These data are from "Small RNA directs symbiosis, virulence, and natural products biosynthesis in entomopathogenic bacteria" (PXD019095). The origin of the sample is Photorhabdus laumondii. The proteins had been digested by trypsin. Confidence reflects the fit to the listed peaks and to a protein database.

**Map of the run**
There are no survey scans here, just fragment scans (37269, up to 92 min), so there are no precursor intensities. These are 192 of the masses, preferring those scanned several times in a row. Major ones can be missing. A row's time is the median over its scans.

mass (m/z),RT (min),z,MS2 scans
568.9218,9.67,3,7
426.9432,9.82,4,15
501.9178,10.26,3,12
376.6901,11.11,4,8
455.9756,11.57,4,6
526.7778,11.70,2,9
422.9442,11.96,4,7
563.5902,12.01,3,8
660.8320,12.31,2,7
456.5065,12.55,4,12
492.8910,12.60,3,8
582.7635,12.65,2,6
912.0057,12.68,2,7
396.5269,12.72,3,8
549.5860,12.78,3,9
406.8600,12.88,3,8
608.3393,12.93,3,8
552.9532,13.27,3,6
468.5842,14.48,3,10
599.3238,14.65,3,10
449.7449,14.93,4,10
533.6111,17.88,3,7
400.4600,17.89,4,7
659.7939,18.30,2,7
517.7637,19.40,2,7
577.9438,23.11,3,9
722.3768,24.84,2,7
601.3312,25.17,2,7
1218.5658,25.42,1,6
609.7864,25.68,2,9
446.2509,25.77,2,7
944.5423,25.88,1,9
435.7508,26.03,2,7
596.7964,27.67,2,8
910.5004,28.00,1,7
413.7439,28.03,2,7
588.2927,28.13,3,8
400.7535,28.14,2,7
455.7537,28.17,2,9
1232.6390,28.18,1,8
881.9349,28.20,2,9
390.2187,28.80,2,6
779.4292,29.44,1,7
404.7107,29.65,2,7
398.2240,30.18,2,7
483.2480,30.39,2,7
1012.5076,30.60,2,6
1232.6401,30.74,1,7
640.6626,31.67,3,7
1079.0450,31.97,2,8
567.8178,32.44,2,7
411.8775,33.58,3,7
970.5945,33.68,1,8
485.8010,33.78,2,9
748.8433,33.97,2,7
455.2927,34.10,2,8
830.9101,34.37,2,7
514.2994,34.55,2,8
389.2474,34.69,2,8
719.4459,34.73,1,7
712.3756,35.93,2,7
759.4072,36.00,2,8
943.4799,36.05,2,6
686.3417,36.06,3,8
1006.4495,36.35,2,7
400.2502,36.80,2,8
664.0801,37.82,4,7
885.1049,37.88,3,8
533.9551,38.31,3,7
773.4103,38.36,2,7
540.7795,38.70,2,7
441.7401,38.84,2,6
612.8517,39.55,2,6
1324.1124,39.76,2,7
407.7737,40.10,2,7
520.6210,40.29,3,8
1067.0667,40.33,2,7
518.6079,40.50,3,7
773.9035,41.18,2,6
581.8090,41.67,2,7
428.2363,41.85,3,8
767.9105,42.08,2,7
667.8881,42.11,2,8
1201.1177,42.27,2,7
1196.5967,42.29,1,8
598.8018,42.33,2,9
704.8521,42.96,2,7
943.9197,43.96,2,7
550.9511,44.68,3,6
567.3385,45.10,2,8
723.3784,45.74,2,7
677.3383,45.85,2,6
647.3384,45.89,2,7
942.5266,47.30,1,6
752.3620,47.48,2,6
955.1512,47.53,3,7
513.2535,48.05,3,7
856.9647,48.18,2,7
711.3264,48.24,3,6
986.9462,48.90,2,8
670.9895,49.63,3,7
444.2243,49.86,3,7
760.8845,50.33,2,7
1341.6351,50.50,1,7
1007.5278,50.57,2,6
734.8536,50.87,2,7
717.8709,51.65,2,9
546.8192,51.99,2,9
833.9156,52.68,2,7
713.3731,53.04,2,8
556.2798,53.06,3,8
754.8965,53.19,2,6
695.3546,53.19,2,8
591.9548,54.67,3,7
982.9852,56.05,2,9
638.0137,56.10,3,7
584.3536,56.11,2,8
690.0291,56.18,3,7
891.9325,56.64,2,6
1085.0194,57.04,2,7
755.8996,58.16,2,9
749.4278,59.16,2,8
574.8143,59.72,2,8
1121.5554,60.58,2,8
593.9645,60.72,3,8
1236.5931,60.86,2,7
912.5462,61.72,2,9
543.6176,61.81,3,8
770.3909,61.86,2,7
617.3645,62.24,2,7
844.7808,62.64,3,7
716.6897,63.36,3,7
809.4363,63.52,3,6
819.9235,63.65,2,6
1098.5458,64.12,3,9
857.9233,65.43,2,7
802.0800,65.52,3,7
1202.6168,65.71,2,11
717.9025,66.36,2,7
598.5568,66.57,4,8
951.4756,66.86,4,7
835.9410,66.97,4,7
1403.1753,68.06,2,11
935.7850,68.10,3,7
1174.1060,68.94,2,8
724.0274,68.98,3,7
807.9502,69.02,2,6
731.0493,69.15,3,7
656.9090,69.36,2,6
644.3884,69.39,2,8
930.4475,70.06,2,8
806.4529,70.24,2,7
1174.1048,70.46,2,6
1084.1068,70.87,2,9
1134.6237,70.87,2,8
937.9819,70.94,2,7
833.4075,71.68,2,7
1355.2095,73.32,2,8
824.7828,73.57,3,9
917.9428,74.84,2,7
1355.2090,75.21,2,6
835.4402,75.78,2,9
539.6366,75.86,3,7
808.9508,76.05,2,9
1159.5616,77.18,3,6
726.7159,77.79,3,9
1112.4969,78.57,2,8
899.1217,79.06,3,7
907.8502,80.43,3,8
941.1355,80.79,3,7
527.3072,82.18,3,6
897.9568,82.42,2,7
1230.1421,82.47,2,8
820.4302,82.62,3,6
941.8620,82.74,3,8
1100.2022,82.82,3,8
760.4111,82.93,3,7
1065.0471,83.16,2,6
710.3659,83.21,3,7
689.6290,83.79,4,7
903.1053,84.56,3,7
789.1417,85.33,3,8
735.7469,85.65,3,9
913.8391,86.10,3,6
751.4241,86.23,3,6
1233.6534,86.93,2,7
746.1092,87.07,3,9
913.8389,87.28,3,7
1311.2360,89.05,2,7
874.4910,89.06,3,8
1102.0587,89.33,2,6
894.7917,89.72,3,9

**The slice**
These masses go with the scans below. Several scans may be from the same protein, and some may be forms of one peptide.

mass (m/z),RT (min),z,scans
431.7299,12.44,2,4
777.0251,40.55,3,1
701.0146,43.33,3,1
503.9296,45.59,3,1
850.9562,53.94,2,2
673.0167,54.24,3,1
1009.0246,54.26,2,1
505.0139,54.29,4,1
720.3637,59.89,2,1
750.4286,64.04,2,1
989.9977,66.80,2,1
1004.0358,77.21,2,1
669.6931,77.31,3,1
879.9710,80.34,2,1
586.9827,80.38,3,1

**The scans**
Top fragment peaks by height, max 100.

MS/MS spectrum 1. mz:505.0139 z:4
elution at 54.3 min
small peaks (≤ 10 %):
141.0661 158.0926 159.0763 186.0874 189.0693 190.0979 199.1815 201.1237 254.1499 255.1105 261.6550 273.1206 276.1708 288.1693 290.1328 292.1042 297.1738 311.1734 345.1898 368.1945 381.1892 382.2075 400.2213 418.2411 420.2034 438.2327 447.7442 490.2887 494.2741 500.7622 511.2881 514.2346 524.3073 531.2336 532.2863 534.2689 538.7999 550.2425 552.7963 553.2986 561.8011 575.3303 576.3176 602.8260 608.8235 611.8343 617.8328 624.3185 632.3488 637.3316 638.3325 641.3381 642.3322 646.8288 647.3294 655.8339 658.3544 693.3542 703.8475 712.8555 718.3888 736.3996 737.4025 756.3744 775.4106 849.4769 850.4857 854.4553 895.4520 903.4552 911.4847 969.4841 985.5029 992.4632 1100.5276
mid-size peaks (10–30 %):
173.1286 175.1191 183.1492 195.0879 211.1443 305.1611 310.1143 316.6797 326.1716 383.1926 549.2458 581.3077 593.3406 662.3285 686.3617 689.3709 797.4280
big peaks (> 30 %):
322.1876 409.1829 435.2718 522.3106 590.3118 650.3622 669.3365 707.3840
Assignments: 141.0661 internal-AS-18, 158.0926 y1-17, 159.0763 internal-AS, 173.1286 internal-SI-28, 175.1191 y1, 183.1492 internal-PL-28, 186.0874 internal-GGA, 189.0693 internal-GM, 195.0879 b2, 201.1237 internal-SI, 211.1443 internal-PL, 261.6550 y4^2, 273.1206 internal-GGAS, 276.1708 internal-FK, 288.1693 y5-18^2, 292.1042 b3-18, 297.1738 y5^2, 305.1611 y2-17, 310.1143 b3, 316.6797 y6-18^2, 322.1876 y2, 326.1716 internal-PLD, 345.1898 y7-18^2, 381.1892 a4, 383.1926 internal-PLDG, 409.1829 b4, 418.2411 y3-17, 435.2718 y3, 447.7442 b8^2, 500.7622 parent-17^4, 514.2346 internal-PLDGM, 552.7963 b10-18^2, 553.2986 b10-18^2 iso1, 561.8011 b10^2, 575.3303 y5-18, 576.3176 y5-17, 581.3077 b11-18^2, 590.3118 b11^2, 593.3406 y5, 632.3488 y6-18, 641.3381 a6, 646.8288 b12-18^2, 650.3622 y6, 655.8339 b12^2, 669.3365 b6, 689.3709 y7-18, 703.8475 b14-18^2, 707.3840 y7, 712.8555 b14^2, 797.4280 b7, 895.4520 y9, 992.4632 y10-18
Proposed sequence: HGDVIFKPLDGMGGASIFR
Posterior probability: 99%
Close rivals: none found

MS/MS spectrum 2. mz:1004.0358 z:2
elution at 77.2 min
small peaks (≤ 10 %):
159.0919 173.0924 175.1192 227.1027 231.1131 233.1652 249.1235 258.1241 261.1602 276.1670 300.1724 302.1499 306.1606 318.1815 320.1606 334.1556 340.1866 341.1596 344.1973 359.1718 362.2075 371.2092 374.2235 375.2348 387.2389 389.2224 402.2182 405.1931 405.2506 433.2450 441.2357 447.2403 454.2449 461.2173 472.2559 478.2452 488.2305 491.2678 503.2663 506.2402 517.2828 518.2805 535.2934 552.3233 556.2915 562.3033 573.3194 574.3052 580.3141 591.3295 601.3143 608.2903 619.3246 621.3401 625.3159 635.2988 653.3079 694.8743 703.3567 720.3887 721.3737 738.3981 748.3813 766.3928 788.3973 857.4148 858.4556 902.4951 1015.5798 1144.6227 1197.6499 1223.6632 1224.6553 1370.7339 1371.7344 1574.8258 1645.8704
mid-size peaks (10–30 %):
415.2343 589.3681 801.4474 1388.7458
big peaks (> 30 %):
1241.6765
Assignments: 159.0919 immonium W, 173.0924 internal-TA, 175.1192 y1, 227.1027 internal-PE, 231.1131 internal-FT-18, 233.1652 a2, 249.1235 internal-FT, 258.1241 internal-AW, 261.1602 b2, 276.1670 y2, 302.1499 internal-FTA-18, 306.1606 internal-WF-28, 320.1606 internal-FTA, 334.1556 internal-WF, 340.1866 internal-PEL, 341.1596 internal-TAW-18, 344.1973 b3-18, 359.1718 internal-TAW, 362.2075 b3, 375.2348 y3, 405.1931 internal-AWF, 405.2506 a4, 415.2343 b4-18, 433.2450 b4, 441.2357 internal-PELT, 506.2402 internal-FTAW, 589.3681 y5, 591.3295 a5, 601.3143 b5-18, 619.3246 b5, 621.3401 y11^2, 653.3079 internal-PELTPD, 694.8743 y12^2, 738.3981 a6, 748.3813 b6-18, 766.3928 b6, 801.4474 y7, 902.4951 y8, 1015.5798 y9, 1144.6227 y10, 1223.6632 y11-18, 1224.6553 y11-17, 1241.6765 y11, 1370.7339 y12-18, 1371.7344 y12-18 iso1, 1388.7458 y12, 1574.8258 y13, 1645.8704 y14
Proposed sequence: LFTAWFPELTPDTLVTR
Posterior probability: 99%
Close rivals: none found

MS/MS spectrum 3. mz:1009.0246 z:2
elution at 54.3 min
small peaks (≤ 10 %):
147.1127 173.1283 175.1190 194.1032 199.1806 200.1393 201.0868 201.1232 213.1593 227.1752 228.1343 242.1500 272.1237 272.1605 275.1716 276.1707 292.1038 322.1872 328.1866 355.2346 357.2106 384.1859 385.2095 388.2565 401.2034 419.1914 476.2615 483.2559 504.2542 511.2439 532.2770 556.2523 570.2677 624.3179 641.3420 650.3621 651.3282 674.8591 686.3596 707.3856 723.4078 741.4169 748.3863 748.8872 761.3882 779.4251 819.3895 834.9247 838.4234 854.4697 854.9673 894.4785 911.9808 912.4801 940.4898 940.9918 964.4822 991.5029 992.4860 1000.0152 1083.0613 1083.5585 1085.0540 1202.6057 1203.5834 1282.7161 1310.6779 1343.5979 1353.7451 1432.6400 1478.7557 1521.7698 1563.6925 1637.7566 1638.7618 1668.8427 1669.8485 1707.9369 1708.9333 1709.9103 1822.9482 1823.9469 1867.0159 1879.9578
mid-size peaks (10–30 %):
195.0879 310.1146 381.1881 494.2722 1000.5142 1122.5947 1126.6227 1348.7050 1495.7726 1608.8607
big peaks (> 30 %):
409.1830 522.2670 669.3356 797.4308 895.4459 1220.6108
The same neutral mass as scan 1, in a different charge state and at about the same time. The peaks in common include scan 1's b4, b6, b7, y1, y2, y6, y7 and y9.
Assignments: 173.1283 internal-SI-28, 175.1190 y1, 195.0879 b2, 201.1232 internal-SI, 213.1593 internal-VI, 272.1237 internal-GDV, 272.1605 internal-ASI, 276.1707 internal-FK, 292.1038 b3-18, 310.1146 b3, 322.1872 y2, 328.1866 internal-DVI, 381.1881 a4, 385.2095 internal-GDVI, 409.1830 b4, 494.2722 a5, 504.2542 b5-18, 522.2670 b5, 641.3420 a6, 650.3621 y6, 651.3282 b6-18, 669.3356 b6, 674.8591 y13^2, 707.3856 y7, 779.4251 b7-18, 797.4308 b7, 838.4234 y8, 854.4697 y16^2, 854.9673 y16^2 iso1, 894.4785 b8, 895.4459 y9, 911.9808 y17^2, 912.4801 y17^2 iso1, 940.4898 y18^2, 940.9918 y18^2 iso1, 1000.0152 parent-18^2, 1000.5142 parent-17^2, 1122.5947 b10, 1202.6057 y12-18, 1203.5834 y12-17, 1220.6108 y12, 1348.7050 y13, 1608.8607 y15, 1707.9369 y16, 1708.9333 y16 iso1, 1709.9103 y16 iso2, 1822.9482 y17, 1823.9469 y17 iso1
Proposed sequence: HGDVIFKPLDGMGGASIFR
Posterior probability: 99%
Close rivals: none found

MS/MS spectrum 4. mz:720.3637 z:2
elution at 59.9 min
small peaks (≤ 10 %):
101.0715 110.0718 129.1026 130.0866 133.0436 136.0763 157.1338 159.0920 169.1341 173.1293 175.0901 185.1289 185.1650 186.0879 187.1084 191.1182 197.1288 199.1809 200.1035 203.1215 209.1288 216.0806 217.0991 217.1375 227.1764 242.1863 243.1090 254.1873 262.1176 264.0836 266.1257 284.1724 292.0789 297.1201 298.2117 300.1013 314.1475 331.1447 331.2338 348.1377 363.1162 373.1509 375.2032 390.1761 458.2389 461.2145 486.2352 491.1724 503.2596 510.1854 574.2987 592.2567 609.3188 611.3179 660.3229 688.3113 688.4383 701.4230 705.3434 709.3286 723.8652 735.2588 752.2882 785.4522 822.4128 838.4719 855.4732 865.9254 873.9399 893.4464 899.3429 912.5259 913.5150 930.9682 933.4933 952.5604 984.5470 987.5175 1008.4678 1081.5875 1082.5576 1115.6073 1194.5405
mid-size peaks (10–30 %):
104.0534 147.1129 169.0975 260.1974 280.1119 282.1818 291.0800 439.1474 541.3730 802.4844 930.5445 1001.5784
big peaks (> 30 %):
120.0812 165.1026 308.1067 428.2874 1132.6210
Assignments: 101.0715 immonium Q, 104.0534 immonium M, 120.0812 immonium F, 129.1026 y1-18, 130.0866 y1-17, 133.0436 immonium C(cam), 147.1129 y1, 157.1338 internal-AI-28, 169.0975 internal-PA, 185.1289 internal-AI, 200.1035 internal-AQ, 242.1863 y2-18, 243.1090 internal-QN, 260.1974 y2, 262.1176 internal-NF, 264.0836 internal-C[+57.0215]M-28, 280.1119 a2, 282.1818 internal-LPA, 292.0789 internal-C[+57.0215]M, 308.1067 b2, 314.1475 internal-AQN, 331.1447 internal-MAQ, 331.2338 y3, 363.1162 internal-C[+57.0215]MA, 375.2032 internal-NFL, 390.1761 internal-QNF, 428.2874 y4, 439.1474 b3, 461.2145 internal-AQNF, 491.1724 internal-C[+57.0215]MAQ, 503.2596 internal-QNFL, 510.1854 b4, 541.3730 y5, 688.4383 y6, 735.2588 b6-17, 752.2882 b6, 785.4522 y7-17, 802.4844 y7, 913.5150 y8-17, 930.5445 y8, 984.5470 y9-17, 1001.5784 y9, 1132.6210 y10
Proposed sequence: FC[+57.0215]MAQNFLPAIK
Posterior probability: 99%
Close rivals: none found
Likely also present: LMWDAIGSEFGGR, 2+, precursor 719.84. Ions: 709.3286 y7, 822.4128 y8, 893.4464 y9, 1008.4678 y10, 1194.5405 y11

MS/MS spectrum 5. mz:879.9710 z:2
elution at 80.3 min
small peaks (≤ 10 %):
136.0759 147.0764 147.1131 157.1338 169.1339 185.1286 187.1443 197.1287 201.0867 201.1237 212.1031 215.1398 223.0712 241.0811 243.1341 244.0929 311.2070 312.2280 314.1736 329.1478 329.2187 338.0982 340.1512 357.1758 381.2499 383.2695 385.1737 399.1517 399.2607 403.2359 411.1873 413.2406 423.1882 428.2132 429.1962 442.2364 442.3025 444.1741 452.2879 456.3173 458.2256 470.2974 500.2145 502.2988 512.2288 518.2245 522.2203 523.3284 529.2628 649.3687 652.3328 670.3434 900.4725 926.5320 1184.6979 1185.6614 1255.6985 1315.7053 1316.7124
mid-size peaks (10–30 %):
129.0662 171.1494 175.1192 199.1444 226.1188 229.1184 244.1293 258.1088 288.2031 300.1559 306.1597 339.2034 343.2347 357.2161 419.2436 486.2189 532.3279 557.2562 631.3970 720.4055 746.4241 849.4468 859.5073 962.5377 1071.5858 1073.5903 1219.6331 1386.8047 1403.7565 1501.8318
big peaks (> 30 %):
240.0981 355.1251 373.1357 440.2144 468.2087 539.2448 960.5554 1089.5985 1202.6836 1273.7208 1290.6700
Assignments: 157.1338 internal-LA-28, 175.1192 y1, 185.1286 internal-LA, 187.1443 internal-TL-28, 197.1287 internal-TL-18, 201.1237 internal-DL-28, 215.1398 internal-TL, 229.1184 internal-DL, 240.0981 b2-18, 241.0811 b2-17, 243.1341 internal-LE, 244.0929 internal-QD, 258.1088 b2, 300.1559 internal-DLA, 306.1597 y2, 314.1736 internal-ALE, 355.1251 b3-18, 357.1758 internal-QDL, 373.1357 b3, 413.2406 internal-DLAL, 419.2436 y3, 428.2132 internal-QDLA, 458.2256 a4, 468.2087 b4-18, 486.2189 b4, 529.2628 a5, 532.3279 y4, 539.2448 b5-18, 557.2562 b5, 631.3970 y5, 652.3328 b6-18, 670.3434 b6, 746.4241 y6, 859.5073 y7, 960.5554 y8, 1071.5858 y9-18, 1089.5985 y9, 1185.6614 y10-17, 1202.6836 y10, 1255.6985 y11-18, 1273.7208 y11, 1386.8047 y12, 1501.8318 y13
Proposed sequence: EQDLALETLDVILMR
Posterior probability: 99%
Close rivals: none found
Likely also present: AATILAEQLEAFVDLR, 2+, precursor 880.48. Ions: 244.1293 b3, 288.2031 y2, 357.2161 b4, 403.2359 y3, 470.2974 b5, 502.2988 y4, 649.3687 y5, 720.4055 y6, 849.4468 y7, 962.5377 y8, 1219.6331 y10, 1290.6700 y11, 1403.7565 y12

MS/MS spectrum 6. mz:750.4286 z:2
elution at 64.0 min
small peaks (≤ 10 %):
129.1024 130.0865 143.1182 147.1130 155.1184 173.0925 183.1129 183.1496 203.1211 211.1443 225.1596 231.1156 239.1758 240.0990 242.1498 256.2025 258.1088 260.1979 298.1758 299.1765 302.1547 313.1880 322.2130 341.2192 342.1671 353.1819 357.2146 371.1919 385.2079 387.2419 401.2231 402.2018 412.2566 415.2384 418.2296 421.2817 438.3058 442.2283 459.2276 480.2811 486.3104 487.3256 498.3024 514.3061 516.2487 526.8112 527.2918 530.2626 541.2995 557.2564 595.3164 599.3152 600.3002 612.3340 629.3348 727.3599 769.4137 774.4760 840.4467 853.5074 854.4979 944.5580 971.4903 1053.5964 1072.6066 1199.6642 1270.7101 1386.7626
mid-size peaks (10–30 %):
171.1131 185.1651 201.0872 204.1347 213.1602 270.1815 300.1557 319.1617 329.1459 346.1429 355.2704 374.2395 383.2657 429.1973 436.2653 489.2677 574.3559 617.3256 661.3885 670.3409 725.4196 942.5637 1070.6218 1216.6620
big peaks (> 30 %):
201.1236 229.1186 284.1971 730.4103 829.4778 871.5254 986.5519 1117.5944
Assignments: 129.1024 y1-18, 130.0865 y1-17, 143.1182 a2, 147.1130 y1, 171.1131 b2, 256.2025 a3, 260.1979 y2, 270.1815 internal-GIV, 284.1971 b3, 298.1758 internal-PIS, 341.2192 internal-INI, 346.1429 internal-VMD, 355.2704 a4, 357.2146 y3-17, 374.2395 y3, 383.2657 b4, 385.2079 internal-PISS, 401.2231 internal-GIVM, 402.2018 internal-SSIN, 436.2653 y8^2, 459.2276 internal-IVMD, 486.3104 a5, 487.3256 y4, 514.3061 b5, 574.3559 y5, 612.3340 internal-PISSIN, 629.3348 b6, 661.3885 y6, 774.4760 y7, 853.5074 y8-18, 854.4979 y8-17, 871.5254 y8, 986.5519 y9, 1117.5944 y10, 1216.6620 y11, 1386.7626 y13
Proposed sequence: LGIVMDPISSINIK
Posterior probability: 99%
Close rivals: none found
Likely also present: DIAEQLVIQAVDGK, 2+, precursor 749.91. Ions: 204.1347 y2, 229.1186 b2, 300.1557 b3, 319.1617 y3, 418.2296 y4, 429.1973 b4, 489.2677 y5, 557.2564 b5, 617.3256 y6, 670.3409 b6, 730.4103 y7, 769.4137 b7, 829.4778 y8, 942.5637 y9, 1070.6218 y10, 1199.6642 y11, 1270.7101 y12

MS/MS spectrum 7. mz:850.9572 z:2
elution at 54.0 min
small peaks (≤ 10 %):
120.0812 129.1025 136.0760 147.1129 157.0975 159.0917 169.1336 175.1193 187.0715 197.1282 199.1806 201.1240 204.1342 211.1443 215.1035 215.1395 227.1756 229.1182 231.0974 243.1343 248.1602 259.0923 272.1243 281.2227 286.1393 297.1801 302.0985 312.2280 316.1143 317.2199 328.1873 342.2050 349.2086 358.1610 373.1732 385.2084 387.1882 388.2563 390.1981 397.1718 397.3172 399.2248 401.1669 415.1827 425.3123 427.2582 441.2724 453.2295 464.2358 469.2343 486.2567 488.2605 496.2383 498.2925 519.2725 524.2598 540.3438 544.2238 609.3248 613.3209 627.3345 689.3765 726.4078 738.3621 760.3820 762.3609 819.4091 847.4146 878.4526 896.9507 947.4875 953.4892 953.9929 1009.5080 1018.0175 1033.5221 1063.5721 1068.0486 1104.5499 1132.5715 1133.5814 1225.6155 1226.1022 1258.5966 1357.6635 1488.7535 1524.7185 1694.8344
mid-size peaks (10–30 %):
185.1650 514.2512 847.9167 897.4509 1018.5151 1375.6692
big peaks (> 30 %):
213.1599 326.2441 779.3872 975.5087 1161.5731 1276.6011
Assignments: 136.0760 immonium Y, 169.1336 internal-PV-28, 175.1193 y1, 185.1650 a2, 187.0715 internal-GE, 197.1282 internal-PV, 199.1806 internal-LI-28, 213.1599 b2, 215.1035 internal-VD, 227.1756 internal-LI, 272.1243 internal-VDG, 302.0985 internal-DGE, 326.2441 b3, 328.1873 internal-IVD, 385.2084 internal-IVDG, 397.3172 a4, 401.1669 internal-VDGE, 425.3123 b4, 441.2724 internal-LIVD, 488.2605 y8^2, 519.2725 y4, 540.3438 b5, 726.4078 b7, 762.3609 y6-17, 779.3872 y6, 878.4526 y7, 975.5087 y8, 1104.5499 y9, 1161.5731 y10, 1258.5966 y11-18, 1276.6011 y11, 1357.6635 y12-18, 1375.6692 y12, 1488.7535 y13
Proposed sequence: VLIVDGEPVPYC[+57.0215]LAR
Posterior probability: 99%
Close rivals: none found

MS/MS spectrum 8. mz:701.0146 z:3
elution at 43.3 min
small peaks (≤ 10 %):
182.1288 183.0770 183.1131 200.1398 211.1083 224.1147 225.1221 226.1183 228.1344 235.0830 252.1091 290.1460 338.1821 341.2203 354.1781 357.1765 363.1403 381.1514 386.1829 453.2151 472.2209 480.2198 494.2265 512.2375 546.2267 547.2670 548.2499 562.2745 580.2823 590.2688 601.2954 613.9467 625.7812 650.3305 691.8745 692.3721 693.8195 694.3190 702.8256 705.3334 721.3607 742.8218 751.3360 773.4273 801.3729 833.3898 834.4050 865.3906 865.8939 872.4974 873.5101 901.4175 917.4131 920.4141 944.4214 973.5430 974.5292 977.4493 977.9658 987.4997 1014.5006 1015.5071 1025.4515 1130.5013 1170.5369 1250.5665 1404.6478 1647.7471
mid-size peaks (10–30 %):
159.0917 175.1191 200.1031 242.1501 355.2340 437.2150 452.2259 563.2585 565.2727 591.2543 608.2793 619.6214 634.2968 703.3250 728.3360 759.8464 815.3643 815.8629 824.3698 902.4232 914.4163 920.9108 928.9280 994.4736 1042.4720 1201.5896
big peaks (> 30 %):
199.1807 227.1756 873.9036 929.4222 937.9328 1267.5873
Assignments: 159.0917 immonium W, 175.1191 y1, 199.1807 a2, 200.1398 internal-QV-28, 224.1147 internal-NH-28, 226.1183 internal-PQ, 227.1756 b2, 228.1344 internal-QV, 242.1501 internal-LQ, 252.1091 internal-NH, 290.1460 y2, 341.2203 internal-LQV, 354.1781 internal-PQQ, 355.2340 b3, 357.1765 internal-QVE, 363.1403 internal-ENH-18, 381.1514 internal-ENH, 437.2150 y3, 480.2198 internal-VENH, 547.2670 y4-18, 548.2499 y4-17, 565.2727 y4, 625.7812 y9-17^2, 634.2968 y9^2, 693.8195 y10-18^2, 694.3190 y10-17^2, 702.8256 y10^2, 703.3250 internal-PQQWY, 728.3360 y5, 751.3360 y11-17^2, 759.8464 y11^2, 815.3643 y12-18^2, 815.8629 y12-17^2, 824.3698 y12^2, 865.3906 y13-17^2, 865.8939 y13-17^2 iso1, 873.9036 y13^2, 914.4163 y6, 928.9280 y14-18^2, 929.4222 y14-17^2, 937.9328 y14^2, 994.4736 y15^2, 1025.4515 y7-17, 1042.4720 y7, 1170.5369 y8, 1250.5665 y9-17, 1267.5873 y9, 1404.6478 y10
Proposed sequence: LLQVENHPQQWYQFDR
Posterior probability: 99%
Close rivals: none found

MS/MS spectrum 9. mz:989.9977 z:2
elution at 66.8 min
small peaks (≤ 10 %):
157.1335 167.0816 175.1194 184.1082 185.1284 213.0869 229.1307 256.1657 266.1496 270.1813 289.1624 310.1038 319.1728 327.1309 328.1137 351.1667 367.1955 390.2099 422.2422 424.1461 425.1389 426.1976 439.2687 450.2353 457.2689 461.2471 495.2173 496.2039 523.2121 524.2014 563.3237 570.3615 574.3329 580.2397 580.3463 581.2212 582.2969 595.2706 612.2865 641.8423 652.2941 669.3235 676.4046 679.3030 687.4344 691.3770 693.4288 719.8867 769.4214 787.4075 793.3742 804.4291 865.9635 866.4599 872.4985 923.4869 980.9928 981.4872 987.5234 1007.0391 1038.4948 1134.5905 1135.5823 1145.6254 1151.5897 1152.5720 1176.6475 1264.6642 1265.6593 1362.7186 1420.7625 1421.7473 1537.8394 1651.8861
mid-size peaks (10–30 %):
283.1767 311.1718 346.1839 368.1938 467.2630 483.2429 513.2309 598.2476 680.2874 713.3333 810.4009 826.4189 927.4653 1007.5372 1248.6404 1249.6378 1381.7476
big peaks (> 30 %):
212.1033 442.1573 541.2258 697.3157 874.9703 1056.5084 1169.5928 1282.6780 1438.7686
Assignments: 175.1194 y1, 184.1082 internal-PN-28, 212.1033 internal-PN, 213.0869 internal-DP, 256.1657 internal-VGV, 270.1813 internal-GVI, 289.1624 y2, 310.1038 b3-18, 311.1718 internal-PNV, 327.1309 internal-DPN, 328.1137 b3, 346.1839 y3, 368.1938 internal-PNVG, 424.1461 b4-18, 426.1976 internal-DPNV, 442.1573 b4, 457.2689 internal-IIET, 467.2630 internal-PNVGV, 483.2429 y4, 513.2309 a5, 523.2121 b5-18, 524.2014 b5-17, 541.2258 b5, 580.2397 b6-18, 580.3463 internal-PNVGVI, 581.2212 b6-17, 598.2476 b6, 612.2865 y5, 641.8423 y11^2, 669.3235 a7, 679.3030 b7-18, 680.2874 b7-17, 691.3770 y12^2, 697.3157 b7, 713.3333 y6, 719.8867 y13^2, 769.4214 y14^2, 793.3742 b8-17, 810.4009 b8, 826.4189 y7, 865.9635 y16-18^2, 866.4599 y16-17^2, 874.9703 y16^2, 923.4869 b9, 927.4653 y8, 980.9928 parent-18^2, 981.4872 parent-17^2, 1038.4948 y9-18, 1056.5084 y9, 1151.5897 y10-18, 1152.5720 y10-17, 1169.5928 y10, 1248.6404 b12-18, 1249.6378 b12-17, 1264.6642 y11-18, 1265.6593 y11-17, 1282.6780 y11, 1381.7476 y12, 1420.7625 y13-18, 1421.7473 y13-17, 1438.7686 y13, 1537.8394 y14, 1651.8861 y15
Proposed sequence: DDPNVGVIIETLTEHGNR
Posterior probability: 99%
Close rivals: none found

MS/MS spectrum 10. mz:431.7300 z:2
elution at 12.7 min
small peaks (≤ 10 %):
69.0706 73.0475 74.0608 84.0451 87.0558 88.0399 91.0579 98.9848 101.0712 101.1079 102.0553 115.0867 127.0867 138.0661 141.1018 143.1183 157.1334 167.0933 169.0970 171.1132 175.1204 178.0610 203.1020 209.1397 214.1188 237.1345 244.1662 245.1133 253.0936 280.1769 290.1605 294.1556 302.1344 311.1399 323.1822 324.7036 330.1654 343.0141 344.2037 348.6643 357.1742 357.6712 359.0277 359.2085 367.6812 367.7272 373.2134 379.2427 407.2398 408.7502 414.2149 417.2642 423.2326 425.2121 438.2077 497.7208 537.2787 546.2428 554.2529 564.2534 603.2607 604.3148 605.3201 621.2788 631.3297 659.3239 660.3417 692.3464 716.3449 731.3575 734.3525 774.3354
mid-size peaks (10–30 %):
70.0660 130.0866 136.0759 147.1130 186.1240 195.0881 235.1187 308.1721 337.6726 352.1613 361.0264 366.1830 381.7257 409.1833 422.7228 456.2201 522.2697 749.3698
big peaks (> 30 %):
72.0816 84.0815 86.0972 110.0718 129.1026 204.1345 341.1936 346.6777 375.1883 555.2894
Assignments: 70.0660 immonium P, 84.0451 immonium E-18, 84.0815 immonium K-17, 101.1079 immonium K, 102.0553 a1, 110.0718 immonium H, 129.1026 y1-18, 130.0866 y1-17, 147.1130 y1, 244.1662 y2, 294.1556 y5-18^2, 422.7228 parent-18^2, 423.2326 parent-17^2, 605.3201 y5, 716.3449 b6
Proposed sequence: EKSHHPK
Posterior probability: 40%
Close rivals: none found

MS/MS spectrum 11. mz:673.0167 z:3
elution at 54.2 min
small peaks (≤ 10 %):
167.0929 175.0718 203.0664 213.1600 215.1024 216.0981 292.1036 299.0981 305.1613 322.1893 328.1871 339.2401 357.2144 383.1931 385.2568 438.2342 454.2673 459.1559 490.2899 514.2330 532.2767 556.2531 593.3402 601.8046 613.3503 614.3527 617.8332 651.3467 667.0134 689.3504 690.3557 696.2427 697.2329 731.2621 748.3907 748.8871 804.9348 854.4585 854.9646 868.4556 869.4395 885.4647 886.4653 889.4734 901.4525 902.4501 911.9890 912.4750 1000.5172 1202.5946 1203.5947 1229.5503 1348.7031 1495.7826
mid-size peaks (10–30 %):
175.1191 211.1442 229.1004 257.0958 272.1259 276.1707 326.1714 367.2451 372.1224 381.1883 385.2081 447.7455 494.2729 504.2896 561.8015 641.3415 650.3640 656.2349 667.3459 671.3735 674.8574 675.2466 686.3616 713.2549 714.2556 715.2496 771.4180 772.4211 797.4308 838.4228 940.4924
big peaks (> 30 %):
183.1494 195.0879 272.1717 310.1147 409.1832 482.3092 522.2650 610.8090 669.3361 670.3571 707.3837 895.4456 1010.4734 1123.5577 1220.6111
The same neutral mass as scan 1, in a different charge state and at about the same time. The peaks in common include that scan's b8^2, b10^2, y1, y2, y5, y6, y7 and y9.
Assignments: 167.0929 a2, 175.1191 y1, 183.1494 internal-PL-28, 195.0879 b2, 211.1442 internal-PL, 213.1600 internal-VI, 215.1024 internal-DV, 216.0981 internal-GAS, 272.1259 internal-GDV, 276.1707 internal-FK, 292.1036 b3-18, 305.1613 y2-17, 310.1147 b3, 322.1893 y2, 326.1714 internal-PLD, 328.1871 internal-DVI, 339.2401 internal-KPL, 381.1883 a4, 383.1931 internal-PLDG, 385.2081 internal-GDVI, 409.1832 b4, 447.7455 b8^2, 454.2673 internal-KPLD, 494.2729 a5, 504.2896 b9^2, 514.2330 internal-PLDGM, 522.2650 b5, 561.8015 b10^2, 593.3402 y5, 601.8046 y12-18^2, 610.8090 y12^2, 641.3415 a6, 650.3640 y6, 667.0134 parent-18^3, 667.3459 parent-17^3, 669.3361 b6, 674.8574 y13^2, 690.3557 y7-17, 707.3837 y7, 797.4308 b7, 804.9348 y15^2, 838.4228 y8, 895.4456 y9, 911.9890 y17^2, 912.4750 y17^2 iso1, 940.4924 y18^2, 1010.4734 y10, 1123.5577 y11, 1202.5946 y12-18, 1203.5947 y12-17, 1220.6111 y12, 1348.7031 y13
Proposed sequence: HGDVIFKPLDGMGGASIFR
Posterior probability: 99%
Close rivals: none found

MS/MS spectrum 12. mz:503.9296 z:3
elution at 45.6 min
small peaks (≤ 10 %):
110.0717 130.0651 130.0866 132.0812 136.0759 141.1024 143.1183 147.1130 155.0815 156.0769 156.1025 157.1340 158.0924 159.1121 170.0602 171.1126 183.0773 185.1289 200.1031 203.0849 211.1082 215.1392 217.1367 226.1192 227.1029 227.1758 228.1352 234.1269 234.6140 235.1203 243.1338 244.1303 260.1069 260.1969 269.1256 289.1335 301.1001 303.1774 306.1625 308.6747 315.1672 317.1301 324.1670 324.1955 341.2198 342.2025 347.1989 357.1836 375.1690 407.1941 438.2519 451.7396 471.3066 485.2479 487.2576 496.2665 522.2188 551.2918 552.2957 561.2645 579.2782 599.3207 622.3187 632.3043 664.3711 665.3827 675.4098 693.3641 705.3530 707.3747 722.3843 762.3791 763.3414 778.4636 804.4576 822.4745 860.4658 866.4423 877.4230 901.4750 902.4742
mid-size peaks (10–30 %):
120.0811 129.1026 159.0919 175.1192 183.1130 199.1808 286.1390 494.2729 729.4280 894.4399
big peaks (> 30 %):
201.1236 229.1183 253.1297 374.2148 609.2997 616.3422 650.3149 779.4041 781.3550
Assignments: 120.0811 immonium F, 158.0924 y1-17, 175.1192 y1, 226.1192 b2-18, 227.1029 b2-17, 244.1303 b2, 303.1774 y2, 308.6747 y5^2, 374.2148 y3, 407.1941 internal-TSFA, 485.2479 y4-18, 487.2576 internal-MLLE, 561.2645 b5-18, 579.2782 b5, 599.3207 y5-17, 616.3422 y5, 622.3187 a6, 632.3043 b6-18, 650.3149 b6, 729.4280 y6, 763.3414 b7-18, 781.3550 b7, 860.4658 y7, 866.4423 a8, 894.4399 b8
Proposed sequence: KDTSFAMLLEAQR
Posterior probability: 99%
Close rivals: none found

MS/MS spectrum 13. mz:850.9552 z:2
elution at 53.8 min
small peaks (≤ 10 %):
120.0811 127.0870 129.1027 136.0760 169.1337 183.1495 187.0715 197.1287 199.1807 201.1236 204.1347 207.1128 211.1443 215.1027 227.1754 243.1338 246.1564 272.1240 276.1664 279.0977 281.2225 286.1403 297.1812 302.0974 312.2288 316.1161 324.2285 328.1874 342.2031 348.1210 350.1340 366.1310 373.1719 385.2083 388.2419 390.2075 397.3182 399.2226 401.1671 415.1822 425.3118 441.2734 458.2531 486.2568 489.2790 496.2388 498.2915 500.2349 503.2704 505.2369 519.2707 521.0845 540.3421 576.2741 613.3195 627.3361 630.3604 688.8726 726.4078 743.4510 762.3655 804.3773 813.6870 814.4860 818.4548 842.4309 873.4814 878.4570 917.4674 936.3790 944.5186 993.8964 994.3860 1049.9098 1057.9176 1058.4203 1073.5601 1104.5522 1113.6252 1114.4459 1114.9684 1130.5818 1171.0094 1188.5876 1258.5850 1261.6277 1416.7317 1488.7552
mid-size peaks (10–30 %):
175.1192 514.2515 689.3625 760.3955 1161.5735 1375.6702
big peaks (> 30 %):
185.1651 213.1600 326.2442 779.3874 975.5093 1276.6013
Same precursor as scan 7 and at about the same time. Shared peaks include that scan's y6, y7, y8, y9, y10, y11, y12 and y13.
Assignments: 136.0760 immonium Y, 169.1337 internal-PV-28, 175.1192 y1, 185.1651 a2, 187.0715 internal-GE, 197.1287 internal-PV, 199.1807 internal-LI-28, 213.1600 b2, 215.1027 internal-VD, 227.1754 internal-LI, 246.1564 y2, 272.1240 internal-VDG, 302.0974 internal-DGE, 326.2442 b3, 328.1874 internal-IVD, 385.2083 internal-IVDG, 397.3182 a4, 401.1671 internal-VDGE, 425.3118 b4, 441.2734 internal-LIVD, 519.2707 y4, 540.3421 b5, 726.4078 b7, 762.3655 y6-17, 779.3874 y6, 878.4570 y7, 975.5093 y8, 1104.5522 y9, 1161.5735 y10, 1258.5850 y11-18, 1276.6013 y11, 1375.6702 y12, 1488.7552 y13
Proposed sequence: VLIVDGEPVPYC[+57.0215]LAR
Posterior probability: 99%
Close rivals: none found
Likely also present: VWDSTDALALTTVPGR, 2+, precursor 851.44. Ions: 630.3604 y6, 743.4510 y7, 814.4860 y8, 1113.6252 y11, 1416.7317 y14

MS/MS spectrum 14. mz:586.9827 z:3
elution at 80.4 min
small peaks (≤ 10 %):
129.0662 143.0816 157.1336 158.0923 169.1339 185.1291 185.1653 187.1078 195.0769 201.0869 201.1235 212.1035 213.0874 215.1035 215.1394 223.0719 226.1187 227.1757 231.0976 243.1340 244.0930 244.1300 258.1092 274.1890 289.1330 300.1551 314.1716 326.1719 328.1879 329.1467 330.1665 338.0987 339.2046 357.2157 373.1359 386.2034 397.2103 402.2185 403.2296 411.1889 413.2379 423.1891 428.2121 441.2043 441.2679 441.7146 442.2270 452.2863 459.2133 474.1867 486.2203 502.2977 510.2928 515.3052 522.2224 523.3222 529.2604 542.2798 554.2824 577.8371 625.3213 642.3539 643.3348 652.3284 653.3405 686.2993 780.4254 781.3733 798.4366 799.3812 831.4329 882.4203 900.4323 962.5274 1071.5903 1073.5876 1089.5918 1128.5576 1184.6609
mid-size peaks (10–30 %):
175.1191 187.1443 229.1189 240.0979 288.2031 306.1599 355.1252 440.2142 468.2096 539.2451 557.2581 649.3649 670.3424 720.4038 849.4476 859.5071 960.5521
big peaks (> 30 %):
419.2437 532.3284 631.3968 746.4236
The same neutral mass as scan 5, in a different charge state and at about the same time. The peaks in common include that scan's y2, y3, y4, y5, y6, y7, y8 and y9.
Assignments: 157.1336 internal-LA-28, 158.0923 y1-17, 175.1191 y1, 185.1291 internal-LA, 187.1078 internal-DV-28, 187.1443 internal-TL-28, 201.1235 internal-DL-28, 213.0874 internal-ET-18, 215.1035 internal-DV, 215.1394 internal-TL, 227.1757 internal-IL, 229.1189 internal-DL, 231.0976 internal-ET, 240.0979 b2-18, 243.1340 internal-LE, 244.0930 internal-QD, 258.1092 b2, 289.1330 y2-17, 300.1551 internal-DLA, 306.1599 y2, 314.1716 internal-ALE, 328.1879 internal-LDV, 330.1665 internal-TLD, 355.1252 b3-18, 373.1359 b3, 402.2185 y3-17, 413.2379 internal-DLAL, 419.2437 y3, 428.2121 internal-QDLA, 441.2679 internal-LDVI, 459.2133 internal-ETLD, 468.2096 b4-18, 486.2203 b4, 515.3052 y4-17, 529.2604 a5, 532.3284 y4, 539.2451 b5-18, 557.2581 b5, 631.3968 y5, 642.3539 a6, 652.3284 b6-18, 653.3405 b6-18 iso1, 670.3424 b6, 746.4236 y6, 781.3733 b7-18, 799.3812 b7, 859.5071 y7, 882.4203 b8-18, 900.4323 b8, 960.5521 y8, 1071.5903 y9-18, 1089.5918 y9
Proposed sequence: EQDLALETLDVILMR
Posterior probability: 99%
Close rivals: none found
Likely also present: AATILAEQLEAFVDLR, 3+, precursor 587.32. Ions: 143.0816 b2, 244.1300 b3, 288.2031 y2, 357.2157 b4, 403.2296 y3, 502.2977 y4, 649.3649 y5, 720.4038 y6, 798.4366 b8, 849.4476 y7, 962.5274 y8

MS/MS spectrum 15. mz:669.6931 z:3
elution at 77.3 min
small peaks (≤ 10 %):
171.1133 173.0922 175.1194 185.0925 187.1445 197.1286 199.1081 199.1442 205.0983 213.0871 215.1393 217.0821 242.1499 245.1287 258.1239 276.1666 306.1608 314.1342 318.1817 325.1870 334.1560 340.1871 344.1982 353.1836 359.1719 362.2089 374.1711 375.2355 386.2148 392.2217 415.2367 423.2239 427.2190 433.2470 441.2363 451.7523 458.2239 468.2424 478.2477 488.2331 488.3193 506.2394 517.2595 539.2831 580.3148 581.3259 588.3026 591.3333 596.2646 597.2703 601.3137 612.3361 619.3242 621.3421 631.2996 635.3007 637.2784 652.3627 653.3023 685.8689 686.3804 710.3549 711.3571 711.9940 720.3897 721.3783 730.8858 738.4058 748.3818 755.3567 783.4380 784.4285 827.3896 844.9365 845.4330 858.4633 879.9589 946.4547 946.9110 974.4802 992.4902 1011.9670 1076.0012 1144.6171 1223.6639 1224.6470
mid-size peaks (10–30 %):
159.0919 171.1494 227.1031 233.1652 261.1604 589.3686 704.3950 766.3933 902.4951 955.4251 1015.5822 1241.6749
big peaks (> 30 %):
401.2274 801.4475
Same neutral mass as scan 2, in a different charge state and at about the same time. Shared peaks include scan 2's y3, y5, y7, y8, y9, y10, y11 and y11^2.
Assignments: 159.0919 immonium W, 171.1133 internal-TP-28, 173.0922 internal-TA, 175.1194 y1, 185.0925 internal-PD-28, 187.1445 internal-LT-28, 197.1286 internal-LT-18, 199.1081 internal-TP, 213.0871 internal-PD, 215.1393 internal-LT, 217.0821 internal-DT, 227.1031 internal-PE, 233.1652 a2, 245.1287 internal-FP, 258.1239 internal-AW, 261.1604 b2, 276.1666 y2, 306.1608 internal-WF-28, 314.1342 internal-TPD, 334.1560 internal-WF, 340.1871 internal-PEL, 344.1982 b3-18, 359.1719 internal-TAW, 362.2089 b3, 374.1711 internal-FPE, 375.2355 y3, 392.2217 y7-18^2, 401.2274 y7^2, 415.2367 b4-18, 427.2190 internal-LTPD, 433.2470 b4, 441.2363 internal-PELT, 451.7523 y8^2, 488.3193 y4, 506.2394 internal-FTAW, 589.3686 y5, 591.3333 a5, 601.3137 b5-18, 612.3361 y11-18^2, 619.3242 b5, 621.3421 y11^2, 685.8689 y12-18^2, 686.3804 y6-18, 704.3950 y6, 738.4058 a6, 748.3818 b6-18, 766.3933 b6, 783.4380 y7-18, 784.4285 y7-17, 801.4475 y7, 845.4330 b7-18, 902.4951 y8, 974.4802 b8-18, 992.4902 b8, 1015.5822 y9, 1144.6171 y10, 1223.6639 y11-18, 1224.6470 y11-17, 1241.6749 y11
Proposed sequence: LFTAWFPELTPDTLVTR
Posterior probability: 99%
Close rivals: none found

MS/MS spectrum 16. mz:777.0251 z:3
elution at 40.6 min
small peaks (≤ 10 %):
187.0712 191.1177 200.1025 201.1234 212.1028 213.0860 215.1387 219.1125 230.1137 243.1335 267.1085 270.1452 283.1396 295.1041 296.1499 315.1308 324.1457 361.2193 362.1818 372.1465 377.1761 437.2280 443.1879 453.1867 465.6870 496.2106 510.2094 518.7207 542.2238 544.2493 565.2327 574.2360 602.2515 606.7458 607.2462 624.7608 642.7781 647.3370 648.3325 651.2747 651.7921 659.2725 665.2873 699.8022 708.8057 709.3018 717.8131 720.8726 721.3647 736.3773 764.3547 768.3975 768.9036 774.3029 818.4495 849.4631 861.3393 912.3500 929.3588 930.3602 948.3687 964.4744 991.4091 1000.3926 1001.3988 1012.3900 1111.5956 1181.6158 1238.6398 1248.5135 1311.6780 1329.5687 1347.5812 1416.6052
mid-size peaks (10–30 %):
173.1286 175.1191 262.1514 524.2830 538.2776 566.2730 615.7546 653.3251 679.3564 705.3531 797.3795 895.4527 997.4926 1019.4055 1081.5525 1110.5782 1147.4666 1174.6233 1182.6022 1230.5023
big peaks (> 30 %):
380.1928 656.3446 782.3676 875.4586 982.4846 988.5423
Assignments: no assignments
Proposed sequence: no reliable match
A peptide near this m/z would explain some peaks: IEHWIGLGATVSDR, 2+, precursor 777.41. Ions: 175.1191 y1, 243.1335 b2, 377.1761 y3, 380.1928 b3, 566.2730 b4, 648.3325 y6, 679.3564 b5, 705.3531 y7, 736.3773 b6, 849.4631 b7, 875.4586 y9, 988.5423 y10, 1174.6233 y11, 1311.6780 y12

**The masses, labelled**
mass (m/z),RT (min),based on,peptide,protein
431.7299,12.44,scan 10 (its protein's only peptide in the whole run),EKSHHPK (only a guess),"DUF1145 family protein (A0A6L9JT29), if the peptide is right (rests on one peptide)"
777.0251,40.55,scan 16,not assigned,-
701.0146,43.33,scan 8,LLQVENHPQQWYQFDR,gshB
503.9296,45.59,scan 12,KDTSFAMLLEAQR,gshB
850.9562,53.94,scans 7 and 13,VLIVDGEPVPYC[+57.0215]LAR,gshB
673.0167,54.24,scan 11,HGDVIFKPLDGMGGASIFR,gshB
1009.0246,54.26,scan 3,HGDVIFKPLDGMGGASIFR,gshB
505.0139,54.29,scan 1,HGDVIFKPLDGMGGASIFR,gshB
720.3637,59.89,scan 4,FC[+57.0215]MAQNFLPAIK,gshB
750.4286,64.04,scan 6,LGIVMDPISSINIK,gshB
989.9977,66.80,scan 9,DDPNVGVIIETLTEHGNR,gshB
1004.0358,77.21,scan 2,LFTAWFPELTPDTLVTR,gshB
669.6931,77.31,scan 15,LFTAWFPELTPDTLVTR,gshB
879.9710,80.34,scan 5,EQDLALETLDVILMR,gshB
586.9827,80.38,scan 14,EQDLALETLDVILMR,gshB

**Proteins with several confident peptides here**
- Scans 1, 2, 3, 4, 5, 6, 7, 8, 9, 11, 12, 13, 14 and 15: 9 peptides of Glutathione synthetase (gshB, Q7M7H8). These scans cover residues 4-30, 56-86, 126-142, 154-172, 176-205 and 211-225 of its 316 residues.